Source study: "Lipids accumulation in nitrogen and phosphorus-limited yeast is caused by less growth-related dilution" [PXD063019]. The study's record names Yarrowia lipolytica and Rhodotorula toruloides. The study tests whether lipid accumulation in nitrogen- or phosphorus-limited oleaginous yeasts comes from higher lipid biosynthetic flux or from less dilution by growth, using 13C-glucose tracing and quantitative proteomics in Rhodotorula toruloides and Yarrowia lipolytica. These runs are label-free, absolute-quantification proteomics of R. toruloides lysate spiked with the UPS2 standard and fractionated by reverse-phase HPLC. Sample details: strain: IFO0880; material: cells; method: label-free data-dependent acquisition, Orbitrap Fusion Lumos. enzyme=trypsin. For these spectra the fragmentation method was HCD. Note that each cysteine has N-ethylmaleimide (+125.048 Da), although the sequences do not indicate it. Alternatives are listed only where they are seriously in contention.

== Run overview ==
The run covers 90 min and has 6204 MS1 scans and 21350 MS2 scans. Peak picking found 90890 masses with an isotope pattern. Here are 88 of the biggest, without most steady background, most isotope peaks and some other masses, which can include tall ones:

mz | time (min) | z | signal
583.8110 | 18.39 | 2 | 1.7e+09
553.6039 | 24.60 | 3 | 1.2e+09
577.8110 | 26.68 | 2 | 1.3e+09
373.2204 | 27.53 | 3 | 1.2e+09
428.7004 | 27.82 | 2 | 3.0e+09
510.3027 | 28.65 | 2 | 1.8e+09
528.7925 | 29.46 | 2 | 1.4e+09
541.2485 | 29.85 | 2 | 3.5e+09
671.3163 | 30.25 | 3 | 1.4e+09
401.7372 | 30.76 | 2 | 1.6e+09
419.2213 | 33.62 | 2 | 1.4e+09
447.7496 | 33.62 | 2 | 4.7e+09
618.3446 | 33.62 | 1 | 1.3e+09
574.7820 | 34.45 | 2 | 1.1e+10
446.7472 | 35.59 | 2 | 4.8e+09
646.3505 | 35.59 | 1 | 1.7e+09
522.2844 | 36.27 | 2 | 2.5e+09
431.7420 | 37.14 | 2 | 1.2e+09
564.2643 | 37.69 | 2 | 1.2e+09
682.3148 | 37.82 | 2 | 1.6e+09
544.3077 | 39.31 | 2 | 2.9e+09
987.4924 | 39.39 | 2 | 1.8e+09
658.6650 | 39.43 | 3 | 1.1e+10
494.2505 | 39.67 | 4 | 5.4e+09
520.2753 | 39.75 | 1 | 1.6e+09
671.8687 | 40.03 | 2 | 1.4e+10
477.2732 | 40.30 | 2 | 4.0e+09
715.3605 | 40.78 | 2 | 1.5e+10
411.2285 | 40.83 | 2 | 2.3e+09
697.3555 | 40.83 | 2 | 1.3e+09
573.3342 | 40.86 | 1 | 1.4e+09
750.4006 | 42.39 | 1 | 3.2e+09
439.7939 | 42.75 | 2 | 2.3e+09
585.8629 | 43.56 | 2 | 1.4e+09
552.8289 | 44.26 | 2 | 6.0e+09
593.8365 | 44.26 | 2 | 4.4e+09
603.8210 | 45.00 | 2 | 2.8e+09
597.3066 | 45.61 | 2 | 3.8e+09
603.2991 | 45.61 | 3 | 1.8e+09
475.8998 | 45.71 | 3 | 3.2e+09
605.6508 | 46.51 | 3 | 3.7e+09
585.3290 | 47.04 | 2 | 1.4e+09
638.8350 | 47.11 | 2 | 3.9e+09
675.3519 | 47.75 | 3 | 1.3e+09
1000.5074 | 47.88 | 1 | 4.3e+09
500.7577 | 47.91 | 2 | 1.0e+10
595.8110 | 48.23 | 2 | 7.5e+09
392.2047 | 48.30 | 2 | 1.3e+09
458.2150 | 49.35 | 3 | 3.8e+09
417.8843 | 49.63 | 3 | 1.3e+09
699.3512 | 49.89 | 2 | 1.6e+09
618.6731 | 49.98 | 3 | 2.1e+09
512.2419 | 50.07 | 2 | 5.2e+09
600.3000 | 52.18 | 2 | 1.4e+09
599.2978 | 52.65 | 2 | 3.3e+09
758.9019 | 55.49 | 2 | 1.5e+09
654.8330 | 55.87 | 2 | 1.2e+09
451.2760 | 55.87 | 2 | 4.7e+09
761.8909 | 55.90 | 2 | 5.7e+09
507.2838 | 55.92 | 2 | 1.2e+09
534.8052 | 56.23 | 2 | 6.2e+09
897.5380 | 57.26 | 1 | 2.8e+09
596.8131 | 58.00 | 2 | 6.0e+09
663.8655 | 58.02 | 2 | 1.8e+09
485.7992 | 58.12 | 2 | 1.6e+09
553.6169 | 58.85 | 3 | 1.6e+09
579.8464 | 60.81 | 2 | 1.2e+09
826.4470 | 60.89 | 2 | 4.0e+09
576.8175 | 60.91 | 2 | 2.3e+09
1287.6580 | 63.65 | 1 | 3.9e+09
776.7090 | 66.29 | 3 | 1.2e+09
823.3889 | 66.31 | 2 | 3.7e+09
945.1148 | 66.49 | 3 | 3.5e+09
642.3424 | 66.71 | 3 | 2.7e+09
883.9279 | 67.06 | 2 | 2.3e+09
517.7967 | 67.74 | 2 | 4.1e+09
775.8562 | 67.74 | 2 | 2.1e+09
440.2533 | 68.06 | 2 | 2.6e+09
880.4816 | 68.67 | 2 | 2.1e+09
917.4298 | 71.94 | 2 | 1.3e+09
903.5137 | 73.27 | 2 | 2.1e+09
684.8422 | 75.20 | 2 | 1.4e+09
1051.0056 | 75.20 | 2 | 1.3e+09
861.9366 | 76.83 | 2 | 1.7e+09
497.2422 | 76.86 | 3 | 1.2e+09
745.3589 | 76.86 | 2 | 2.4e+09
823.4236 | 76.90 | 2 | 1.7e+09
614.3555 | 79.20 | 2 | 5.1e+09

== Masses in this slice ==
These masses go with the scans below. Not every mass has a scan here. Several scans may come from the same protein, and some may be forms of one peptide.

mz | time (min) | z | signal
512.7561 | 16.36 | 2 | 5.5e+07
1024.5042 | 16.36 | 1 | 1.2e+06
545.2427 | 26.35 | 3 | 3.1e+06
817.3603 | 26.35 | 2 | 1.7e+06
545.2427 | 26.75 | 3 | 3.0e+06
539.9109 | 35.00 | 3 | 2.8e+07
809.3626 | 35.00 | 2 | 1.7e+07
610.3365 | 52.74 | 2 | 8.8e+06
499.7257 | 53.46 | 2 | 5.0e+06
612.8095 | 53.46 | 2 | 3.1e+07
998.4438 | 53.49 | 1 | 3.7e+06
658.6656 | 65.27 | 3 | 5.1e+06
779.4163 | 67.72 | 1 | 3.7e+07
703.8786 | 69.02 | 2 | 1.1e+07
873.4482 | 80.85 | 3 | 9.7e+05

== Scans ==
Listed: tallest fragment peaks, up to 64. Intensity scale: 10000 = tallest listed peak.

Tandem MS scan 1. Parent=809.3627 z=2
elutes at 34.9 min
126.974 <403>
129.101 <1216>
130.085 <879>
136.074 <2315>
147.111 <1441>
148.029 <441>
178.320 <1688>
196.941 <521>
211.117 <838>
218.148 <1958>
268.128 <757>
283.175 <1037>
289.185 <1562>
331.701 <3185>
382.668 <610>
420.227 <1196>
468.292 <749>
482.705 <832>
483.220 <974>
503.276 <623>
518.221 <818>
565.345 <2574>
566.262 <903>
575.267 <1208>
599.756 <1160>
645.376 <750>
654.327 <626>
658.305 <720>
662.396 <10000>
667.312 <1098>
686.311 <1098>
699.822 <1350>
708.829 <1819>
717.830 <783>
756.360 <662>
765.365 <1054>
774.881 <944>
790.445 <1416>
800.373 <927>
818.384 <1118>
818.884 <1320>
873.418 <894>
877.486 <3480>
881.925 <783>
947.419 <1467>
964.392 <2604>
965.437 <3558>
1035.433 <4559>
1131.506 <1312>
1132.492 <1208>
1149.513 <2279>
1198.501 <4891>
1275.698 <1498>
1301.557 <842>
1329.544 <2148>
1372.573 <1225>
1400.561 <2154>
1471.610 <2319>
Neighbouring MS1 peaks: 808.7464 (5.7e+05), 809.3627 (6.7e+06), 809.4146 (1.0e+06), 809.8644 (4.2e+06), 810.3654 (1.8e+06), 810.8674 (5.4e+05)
What each peak is:
- y1-H2O, 129.101
- y1-NH3, 130.085
- Y immonium, 136.074
- y1, 147.111
- b2-NH3, 211.117
- y2, 218.148
- y3, 289.185
- y4, 420.227
- b8 2+, 482.705
- b9 2+, 518.221
- y5-NH3, 566.262
- b10 2+, 599.756
- y6, 654.327
- b6, 686.311
- precursor-H2O 2+, 800.373
- b8, 964.392
- b9, 1035.433
- y10, 1132.492
- b10, 1198.501
- b11, 1329.544
- y12-H2O, 1372.573
- b12, 1400.561
- b13, 1471.610
Rank 1: AREEAEYDAYMAAK [0.99]

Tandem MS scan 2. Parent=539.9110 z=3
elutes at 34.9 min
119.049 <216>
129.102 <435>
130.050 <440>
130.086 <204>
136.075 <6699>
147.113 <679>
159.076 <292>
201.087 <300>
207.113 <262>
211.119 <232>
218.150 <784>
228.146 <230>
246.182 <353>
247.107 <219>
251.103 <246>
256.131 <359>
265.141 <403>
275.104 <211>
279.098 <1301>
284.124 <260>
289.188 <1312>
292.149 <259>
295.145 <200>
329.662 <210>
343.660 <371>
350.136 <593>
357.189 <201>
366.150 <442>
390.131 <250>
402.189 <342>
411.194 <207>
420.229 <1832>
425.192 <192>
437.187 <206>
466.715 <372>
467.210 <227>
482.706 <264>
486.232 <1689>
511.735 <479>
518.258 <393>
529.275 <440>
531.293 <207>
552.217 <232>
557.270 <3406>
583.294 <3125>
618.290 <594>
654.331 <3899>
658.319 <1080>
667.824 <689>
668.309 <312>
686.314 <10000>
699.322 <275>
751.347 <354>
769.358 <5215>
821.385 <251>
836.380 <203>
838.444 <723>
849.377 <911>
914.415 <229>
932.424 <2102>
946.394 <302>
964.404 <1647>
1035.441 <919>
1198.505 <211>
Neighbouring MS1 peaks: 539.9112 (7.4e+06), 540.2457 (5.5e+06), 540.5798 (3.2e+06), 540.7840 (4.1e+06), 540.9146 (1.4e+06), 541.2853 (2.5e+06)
The same neutral mass as scan 1, at another charge and at about the same time. Shared peaks include scan 1's b8 2+, b9, b10, y1, y2, y3, y4 and y6.
What each peak is:
- y1-H2O, 129.102
- y1-NH3, 130.086
- Y immonium, 136.075
- y1, 147.113
- int. EA, 201.087
- b2-NH3, 211.119
- y2, 218.150
- b2, 228.146
- int. YD-CO, 251.103
- int. YD, 279.098
- y3, 289.188
- y5 2+, 292.149
- b6 2+, 343.660
- int. YDA, 350.136
- b3, 357.189
- int. AYM, 366.150
- y4, 420.229
- b7 2+, 425.192
- int. AYMA, 437.187
- y8 2+, 466.715
- b8 2+, 482.706
- b4, 486.232
- a5, 529.275
- b5, 557.270
- y5, 583.294
- y6, 654.331
- a6, 658.319
- b6, 686.314
- y7-H2O, 751.347
- y7, 769.358
- a7, 821.385
- b7, 849.377
- y8-H2O, 914.415
- y8, 932.424
- b8-H2O, 946.394
- b8, 964.404
- b9, 1035.441
- b10, 1198.505
Rank 1: AREEAEYDAYMAAK [0.99]

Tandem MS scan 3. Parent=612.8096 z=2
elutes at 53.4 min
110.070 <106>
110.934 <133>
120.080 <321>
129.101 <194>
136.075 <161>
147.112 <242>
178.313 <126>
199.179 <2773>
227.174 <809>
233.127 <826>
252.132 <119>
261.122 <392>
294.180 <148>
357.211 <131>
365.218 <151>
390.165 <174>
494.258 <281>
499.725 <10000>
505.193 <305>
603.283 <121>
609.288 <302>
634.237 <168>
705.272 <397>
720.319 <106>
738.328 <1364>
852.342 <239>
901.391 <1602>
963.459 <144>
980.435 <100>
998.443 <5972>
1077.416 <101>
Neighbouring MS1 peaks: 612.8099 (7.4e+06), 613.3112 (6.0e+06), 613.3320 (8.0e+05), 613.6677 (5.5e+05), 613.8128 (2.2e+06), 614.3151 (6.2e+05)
What each peak is:
- F immonium, 120.080
- y1-H2O, 129.101
- Y immonium, 136.075
- y1, 147.112
- a2, 199.179
- b2, 227.174
- int. PY-CO, 233.127
- int. PY, 261.122
- y2, 294.180
- y3, 365.218
- int. PYE, 390.165
- y4, 494.258
- y8 2+, 499.725
- int. PYED, 505.193
- y5, 609.288
- int. PYEDE, 634.237
- int. PYEDEA, 705.272
- y6-H2O, 720.319
- y6, 738.328
- y7, 901.391
- y8-H2O, 980.435
- y8, 998.443
Rank 1: IIPYEDEAFK [0.99]

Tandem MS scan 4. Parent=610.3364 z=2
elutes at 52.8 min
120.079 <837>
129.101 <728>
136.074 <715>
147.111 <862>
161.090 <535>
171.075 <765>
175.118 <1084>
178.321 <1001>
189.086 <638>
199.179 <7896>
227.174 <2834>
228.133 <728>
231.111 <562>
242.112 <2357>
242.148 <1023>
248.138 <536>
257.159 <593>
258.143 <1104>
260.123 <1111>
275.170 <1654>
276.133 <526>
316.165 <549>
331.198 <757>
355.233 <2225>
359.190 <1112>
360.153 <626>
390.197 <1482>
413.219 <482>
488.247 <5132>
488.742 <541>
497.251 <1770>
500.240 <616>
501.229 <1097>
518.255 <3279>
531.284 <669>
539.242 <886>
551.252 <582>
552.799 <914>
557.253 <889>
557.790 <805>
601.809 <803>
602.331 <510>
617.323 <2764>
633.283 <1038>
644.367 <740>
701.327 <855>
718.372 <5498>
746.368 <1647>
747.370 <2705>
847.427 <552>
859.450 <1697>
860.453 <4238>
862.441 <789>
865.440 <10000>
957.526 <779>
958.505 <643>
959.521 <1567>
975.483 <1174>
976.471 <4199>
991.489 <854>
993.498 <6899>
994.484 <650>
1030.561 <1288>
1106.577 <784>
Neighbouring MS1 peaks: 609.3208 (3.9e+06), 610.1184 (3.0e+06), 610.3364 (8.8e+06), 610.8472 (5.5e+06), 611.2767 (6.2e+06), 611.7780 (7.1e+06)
What each peak is:
- F immonium, 120.079
- y1-H2O, 129.101
- y1, 147.111
- a2, 199.179
- b2, 227.174
- int. VQ, 228.133
- int. LQ, 242.148
- int. QF-CO, 248.138
- y2-H2O, 257.159
- y2-NH3, 258.143
- y2, 275.170
- int. QF, 276.133
- b3, 355.233
- y3, 390.197
- y8-H2O 2+, 488.247
- y8-NH3 2+, 488.742
- y8 2+, 497.251
- y4-H2O, 500.240
- y4-NH3, 501.229
- y4, 518.255
- y5, 617.323
- y6, 718.372
- y7-H2O, 847.427
- y7, 865.440
- y8-H2O, 975.483
- y8-NH3, 976.471
- y8, 993.498
- y9, 1106.577
Rank 1: LLQFTVQDQK [0.99]
Another precursor seems to contribute: TSAVILDDVER, 2+, precursor 609.32. Ions: y1 175.118, b2 189.086, b3 260.123, b4 359.190, y5 633.283, y6 746.368, y7 859.450

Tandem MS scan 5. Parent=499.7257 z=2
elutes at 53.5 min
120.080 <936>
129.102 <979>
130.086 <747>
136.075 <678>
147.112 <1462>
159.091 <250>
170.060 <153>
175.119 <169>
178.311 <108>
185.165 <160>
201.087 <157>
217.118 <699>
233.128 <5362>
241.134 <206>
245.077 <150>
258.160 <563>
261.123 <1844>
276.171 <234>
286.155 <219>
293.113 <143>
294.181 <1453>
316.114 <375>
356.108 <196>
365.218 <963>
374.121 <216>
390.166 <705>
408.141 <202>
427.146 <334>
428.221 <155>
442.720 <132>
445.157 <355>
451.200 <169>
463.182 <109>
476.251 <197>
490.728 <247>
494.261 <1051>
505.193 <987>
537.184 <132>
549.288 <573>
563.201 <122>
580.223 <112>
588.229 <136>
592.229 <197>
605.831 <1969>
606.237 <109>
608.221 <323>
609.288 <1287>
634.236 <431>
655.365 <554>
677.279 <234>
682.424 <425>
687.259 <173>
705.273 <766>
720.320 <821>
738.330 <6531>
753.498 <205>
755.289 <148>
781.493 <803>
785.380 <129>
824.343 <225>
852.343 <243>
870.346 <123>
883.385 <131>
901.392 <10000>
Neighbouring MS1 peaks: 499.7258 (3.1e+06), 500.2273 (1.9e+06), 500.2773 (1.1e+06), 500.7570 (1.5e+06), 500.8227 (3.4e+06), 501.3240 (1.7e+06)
Compared with scan 3, the neutral mass is about 226.17 Da lighter. The two peak together, so the shorter may have broken off the longer in the ion source. Recurring here: that scan's y1, y2, y3, y4, y5, y6 and y7.
What each peak is:
- F immonium, 120.080
- y1-H2O, 129.102
- y1-NH3, 130.086
- Y immonium, 136.075
- y1, 147.112
- int. EA, 201.087
- a2, 233.128
- int. ED, 245.077
- b2, 261.123
- y2-H2O, 276.171
- int. YE, 293.113
- y2, 294.181
- int. DEA, 316.114
- int. EDE-H2O, 356.108
- y3, 365.218
- int. EDE, 374.121
- b3, 390.166
- int. YED, 408.141
- int. EDEA, 445.157
- y7 2+, 451.200
- int. DEAF, 463.182
- y4-H2O, 476.251
- y4, 494.261
- b4, 505.193
- int. YEDE, 537.184
- a5, 606.237
- y5, 609.288
- b5, 634.236
- a6, 677.279
- b6-H2O, 687.259
- b6, 705.273
- y6-H2O, 720.320
- y6, 738.330
- a7, 824.343
- b7, 852.343
- y7-H2O, 883.385
- y7, 901.392
Rank 1: PYEDEAFK [0.99]

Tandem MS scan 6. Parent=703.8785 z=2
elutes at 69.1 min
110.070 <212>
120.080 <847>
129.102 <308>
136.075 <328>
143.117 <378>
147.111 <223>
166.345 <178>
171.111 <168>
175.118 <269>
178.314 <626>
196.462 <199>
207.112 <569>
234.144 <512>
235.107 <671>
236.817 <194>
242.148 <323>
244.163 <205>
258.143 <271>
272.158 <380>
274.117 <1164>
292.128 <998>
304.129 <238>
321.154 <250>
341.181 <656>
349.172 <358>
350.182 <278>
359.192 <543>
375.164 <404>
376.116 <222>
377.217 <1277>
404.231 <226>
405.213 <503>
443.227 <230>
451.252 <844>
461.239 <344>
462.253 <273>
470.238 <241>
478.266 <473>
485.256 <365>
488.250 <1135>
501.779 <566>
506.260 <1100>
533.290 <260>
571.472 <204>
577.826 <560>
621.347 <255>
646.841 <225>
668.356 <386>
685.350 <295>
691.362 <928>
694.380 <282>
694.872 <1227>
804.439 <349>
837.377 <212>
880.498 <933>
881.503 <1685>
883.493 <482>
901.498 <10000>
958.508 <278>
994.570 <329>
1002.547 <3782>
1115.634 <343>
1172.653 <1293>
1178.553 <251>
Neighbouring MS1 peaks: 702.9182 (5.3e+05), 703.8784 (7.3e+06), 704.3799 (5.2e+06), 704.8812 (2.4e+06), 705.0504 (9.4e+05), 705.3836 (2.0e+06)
What each peak is:
- F immonium, 120.080
- y1-H2O, 129.102
- int. GL-CO, 143.117
- y1, 147.111
- int. GL, 171.111
- a2, 207.112
- y2, 234.144
- b2, 235.107
- int. SGL, 258.143
- int. GLT, 272.158
- b3-H2O, 274.117
- b3, 292.128
- y3, 349.172
- int. SGLT, 359.192
- a4, 377.217
- b4, 405.213
- y9 2+, 451.252
- y4, 462.253
- a5, 478.266
- b5-H2O, 488.250
- y10 2+, 501.779
- b5, 506.260
- y5, 533.290
- y12-H2O 2+, 577.826
- y13-H2O 2+, 621.347
- y7, 691.362
- precursor-H2O 2+, 694.872
- y8, 804.439
- y9-H2O, 883.493
- y9, 901.498
- y10, 1002.547
- y11, 1115.634
- y12, 1172.653
Rank 1: FSGLTPLGTALDSK [0.99]

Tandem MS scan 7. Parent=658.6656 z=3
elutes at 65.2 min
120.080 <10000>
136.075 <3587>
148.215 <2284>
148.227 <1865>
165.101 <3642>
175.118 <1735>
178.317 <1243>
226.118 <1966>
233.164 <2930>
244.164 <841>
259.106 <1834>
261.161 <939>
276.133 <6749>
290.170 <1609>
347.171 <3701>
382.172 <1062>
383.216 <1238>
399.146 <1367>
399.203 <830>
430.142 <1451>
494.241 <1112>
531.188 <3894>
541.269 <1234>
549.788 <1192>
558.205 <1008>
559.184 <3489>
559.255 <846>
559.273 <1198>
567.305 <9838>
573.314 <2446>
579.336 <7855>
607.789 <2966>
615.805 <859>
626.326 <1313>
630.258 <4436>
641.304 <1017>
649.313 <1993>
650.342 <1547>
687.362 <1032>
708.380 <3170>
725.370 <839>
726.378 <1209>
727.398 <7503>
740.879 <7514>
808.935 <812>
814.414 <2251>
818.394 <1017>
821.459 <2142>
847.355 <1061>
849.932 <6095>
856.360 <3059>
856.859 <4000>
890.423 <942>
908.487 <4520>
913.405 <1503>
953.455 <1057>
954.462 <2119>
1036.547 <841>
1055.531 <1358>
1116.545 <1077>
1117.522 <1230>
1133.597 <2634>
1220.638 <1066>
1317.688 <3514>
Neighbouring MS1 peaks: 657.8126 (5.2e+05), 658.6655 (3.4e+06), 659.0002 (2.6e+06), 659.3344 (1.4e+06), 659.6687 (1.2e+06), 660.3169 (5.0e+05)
What each peak is:
- F immonium, 120.080
- Y immonium, 136.075
- y1, 175.118
- int. PQ, 226.118
- b2-NH3, 259.106
- b2, 276.133
- y5 2+, 290.170
- b3, 347.171
- int. AFY, 382.172
- y3, 383.216
- b4, 494.241
- y10 2+, 567.305
- y5, 579.336
- y12-H2O 2+, 650.342
- y6, 708.380
- y13 2+, 740.879
- y14 2+, 814.414
- y7, 821.459
- y15 2+, 849.932
- y8, 908.487
- y9, 1036.547
- y10, 1133.597
- y11, 1220.638
- y12, 1317.688
Rank 1: FQAFYPSPQSLEPVAHR [0.99]

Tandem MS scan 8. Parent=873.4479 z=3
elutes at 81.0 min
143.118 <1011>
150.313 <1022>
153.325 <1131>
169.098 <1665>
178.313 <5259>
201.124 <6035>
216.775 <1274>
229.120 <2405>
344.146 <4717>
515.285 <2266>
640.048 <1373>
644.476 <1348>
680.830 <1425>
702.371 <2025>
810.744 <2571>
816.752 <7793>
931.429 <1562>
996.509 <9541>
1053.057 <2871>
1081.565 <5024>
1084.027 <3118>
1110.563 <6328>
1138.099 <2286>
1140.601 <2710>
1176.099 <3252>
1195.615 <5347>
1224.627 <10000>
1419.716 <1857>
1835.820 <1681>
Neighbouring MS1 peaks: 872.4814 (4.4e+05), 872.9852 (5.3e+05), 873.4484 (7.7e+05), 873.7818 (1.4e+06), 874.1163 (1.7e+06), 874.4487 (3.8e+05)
What each peak is: nothing assigned
Rank 1: no confident match

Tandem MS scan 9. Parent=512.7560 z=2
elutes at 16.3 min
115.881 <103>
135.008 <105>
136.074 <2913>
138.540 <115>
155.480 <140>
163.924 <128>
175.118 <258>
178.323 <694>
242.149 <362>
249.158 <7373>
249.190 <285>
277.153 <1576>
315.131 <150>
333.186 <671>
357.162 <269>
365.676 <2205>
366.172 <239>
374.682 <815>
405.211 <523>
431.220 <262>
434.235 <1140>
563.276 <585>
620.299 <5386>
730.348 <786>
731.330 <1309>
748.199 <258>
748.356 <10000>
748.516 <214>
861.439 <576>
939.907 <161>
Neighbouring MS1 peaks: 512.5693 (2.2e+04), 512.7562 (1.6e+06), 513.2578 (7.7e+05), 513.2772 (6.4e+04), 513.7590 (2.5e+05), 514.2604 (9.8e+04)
What each peak is:
- Y immonium, 136.074
- y1, 175.118
- int. IQ, 242.149
- a2, 249.158
- b2, 277.153
- int. QGE, 315.131
- y3, 333.186
- y7-H2O 2+, 365.676
- y7-NH3 2+, 366.172
- y7 2+, 374.682
- b3, 405.211
- y8 2+, 431.220
- y4, 434.235
- y5, 563.276
- y6, 620.299
- y7-H2O, 730.348
- b7-H2O, 731.330
- y7, 748.356
- y8, 861.439
Rank 1: YIQGETGTR [0.98]

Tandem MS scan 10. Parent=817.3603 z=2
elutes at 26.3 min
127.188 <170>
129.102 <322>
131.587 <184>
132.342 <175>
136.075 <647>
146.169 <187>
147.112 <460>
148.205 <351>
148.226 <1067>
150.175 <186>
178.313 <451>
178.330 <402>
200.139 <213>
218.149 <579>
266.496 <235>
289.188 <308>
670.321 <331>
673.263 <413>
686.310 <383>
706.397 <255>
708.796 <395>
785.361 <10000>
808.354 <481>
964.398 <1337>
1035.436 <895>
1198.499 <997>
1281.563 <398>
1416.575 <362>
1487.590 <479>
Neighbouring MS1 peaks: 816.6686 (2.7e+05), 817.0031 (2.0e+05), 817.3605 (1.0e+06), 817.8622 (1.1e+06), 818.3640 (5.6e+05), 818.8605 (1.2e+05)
Against scan 2, the neutral mass is about 15.99 Da heavier. Recurring here: that scan's b6, b8, b9, b10, y1, y2 and y3. Shifted by that mass: scan 2's y6 to 670.321, y7 to 785.361.
What each peak is:
- y1-H2O, 129.102
- Y immonium, 136.075
- y1, 147.112
- y2-H2O, 200.139
- y2, 218.149
- y3, 289.188
- y6, 670.321
- b11 2+, 673.263
- b6, 686.310
- b12 2+, 708.796
- y7, 785.361
- precursor-H2O 2+, 808.354
- b8, 964.398
- b9, 1035.436
- b10, 1198.499
- b12, 1416.575
- b13, 1487.590
Rank 1: AREEAEYDAYM(ox)AAK [0.99]

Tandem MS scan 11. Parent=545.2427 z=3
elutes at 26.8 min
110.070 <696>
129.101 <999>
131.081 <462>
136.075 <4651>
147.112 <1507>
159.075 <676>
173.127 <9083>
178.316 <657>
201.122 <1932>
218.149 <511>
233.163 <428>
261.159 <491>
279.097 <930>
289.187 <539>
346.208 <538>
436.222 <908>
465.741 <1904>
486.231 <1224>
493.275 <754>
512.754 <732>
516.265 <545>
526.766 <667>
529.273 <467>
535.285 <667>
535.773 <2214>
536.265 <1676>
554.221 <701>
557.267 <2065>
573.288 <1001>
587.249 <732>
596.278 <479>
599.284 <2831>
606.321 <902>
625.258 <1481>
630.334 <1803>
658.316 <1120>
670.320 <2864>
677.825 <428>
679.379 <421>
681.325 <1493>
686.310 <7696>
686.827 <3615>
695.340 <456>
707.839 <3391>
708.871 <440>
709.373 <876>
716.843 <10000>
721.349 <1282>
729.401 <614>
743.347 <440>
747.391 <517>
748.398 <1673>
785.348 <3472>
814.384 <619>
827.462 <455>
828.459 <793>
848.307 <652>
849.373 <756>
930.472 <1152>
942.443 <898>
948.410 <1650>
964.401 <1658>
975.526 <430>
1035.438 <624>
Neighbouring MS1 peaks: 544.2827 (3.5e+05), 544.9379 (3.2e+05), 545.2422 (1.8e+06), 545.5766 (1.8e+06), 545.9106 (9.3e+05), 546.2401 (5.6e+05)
The same neutral mass as scan 10, in a different charge state and at about the same time. Shared peaks include that scan's b6, b8, b9, y1, y2, y3, y6 and y7.
What each peak is:
- y1-H2O, 129.101
- Y immonium, 136.075
- y1, 147.112
- y2-NH3, 201.122
- y2, 218.149
- y3, 289.187
- y4, 436.222
- b4, 486.231
- a5, 529.273
- y5-CH4SO, 535.285
- b5, 557.267
- y5, 599.284
- y6-CH4SO, 606.321
- a6, 658.316
- y6, 670.320
- b6, 686.310
- y7-CH4SO, 721.349
- y7, 785.348
- b7, 849.373
- y8, 948.410
- b8, 964.401
- b9, 1035.438
Rank 1: AREEAEYDAYM(ox)AAK [0.99]

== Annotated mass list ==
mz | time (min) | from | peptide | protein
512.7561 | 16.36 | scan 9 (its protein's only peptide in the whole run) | YIQGETGTR | RHTO0S01e00100g1_1 (A0A061AJL5) (rests on one peptide)
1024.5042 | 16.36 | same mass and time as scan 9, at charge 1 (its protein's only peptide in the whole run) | YIQGETGTR | RHTO0S01e00100g1_1 (A0A061AJL5) (rests on one peptide)
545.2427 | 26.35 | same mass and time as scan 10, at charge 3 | AREEAEYDAYM(ox)AAK | BY PROTMAP: gi|472581643|gb|EMS19371.1| zinc finger, PHD-type protein [Rhodosporidium toruloides NP11] (A0A0K3CKU7)
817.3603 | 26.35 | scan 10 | AREEAEYDAYM(ox)AAK | BY PROTMAP: gi|472581643|gb|EMS19371.1| zinc finger, PHD-type protein [Rhodosporidium toruloides NP11] (A0A0K3CKU7)
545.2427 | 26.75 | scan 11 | AREEAEYDAYM(ox)AAK | BY PROTMAP: gi|472581643|gb|EMS19371.1| zinc finger, PHD-type protein [Rhodosporidium toruloides NP11] (A0A0K3CKU7)
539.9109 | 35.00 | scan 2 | AREEAEYDAYMAAK | BY PROTMAP: gi|472581643|gb|EMS19371.1| zinc finger, PHD-type protein [Rhodosporidium toruloides NP11] (A0A0K3CKU7)
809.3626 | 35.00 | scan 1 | AREEAEYDAYMAAK | BY PROTMAP: gi|472581643|gb|EMS19371.1| zinc finger, PHD-type protein [Rhodosporidium toruloides NP11] (A0A0K3CKU7)
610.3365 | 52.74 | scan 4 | LLQFTVQDQK | RHTO0S17e03554g1_1 (A0A061BMY3)
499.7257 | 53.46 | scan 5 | PYEDEAFK | BY PROTMAP: gi|472581643|gb|EMS19371.1| zinc finger, PHD-type protein [Rhodosporidium toruloides NP11] (A0A0K3CKU7)
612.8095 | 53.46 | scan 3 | IIPYEDEAFK | BY PROTMAP: gi|472581643|gb|EMS19371.1| zinc finger, PHD-type protein [Rhodosporidium toruloides NP11] (A0A0K3CKU7)
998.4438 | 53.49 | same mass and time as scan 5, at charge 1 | PYEDEAFK | BY PROTMAP: gi|472581643|gb|EMS19371.1| zinc finger, PHD-type protein [Rhodosporidium toruloides NP11] (A0A0K3CKU7)
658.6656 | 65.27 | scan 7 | FQAFYPSPQSLEPVAHR | RHTO0S17e03554g1_1 (A0A061BMY3)
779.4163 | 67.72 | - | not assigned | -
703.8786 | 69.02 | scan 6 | FSGLTPLGTALDSK | RHTO0S17e03554g1_1 (A0A061BMY3)
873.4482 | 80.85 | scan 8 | not assigned | -

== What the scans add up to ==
- Scans 1, 2, 3, 5, 10 and 11: 3 peptides of BY PROTMAP: gi|472581643|gb|EMS19371.1| zinc finger, PHD-type protein [Rhodosporidium toruloides NP11] (FGENESH: predicted gene_9.509, A0A0K3CKU7). These scans cover residues 120-133 and 799-808 of its 971 residues.
- Scans 4, 6 and 7: 3 peptides of RHTO0S17e03554g1_1 (RHTO0S_17e03554g, A0A061BMY3). These scans cover residues 170-196 and 298-311 of its 443 residues.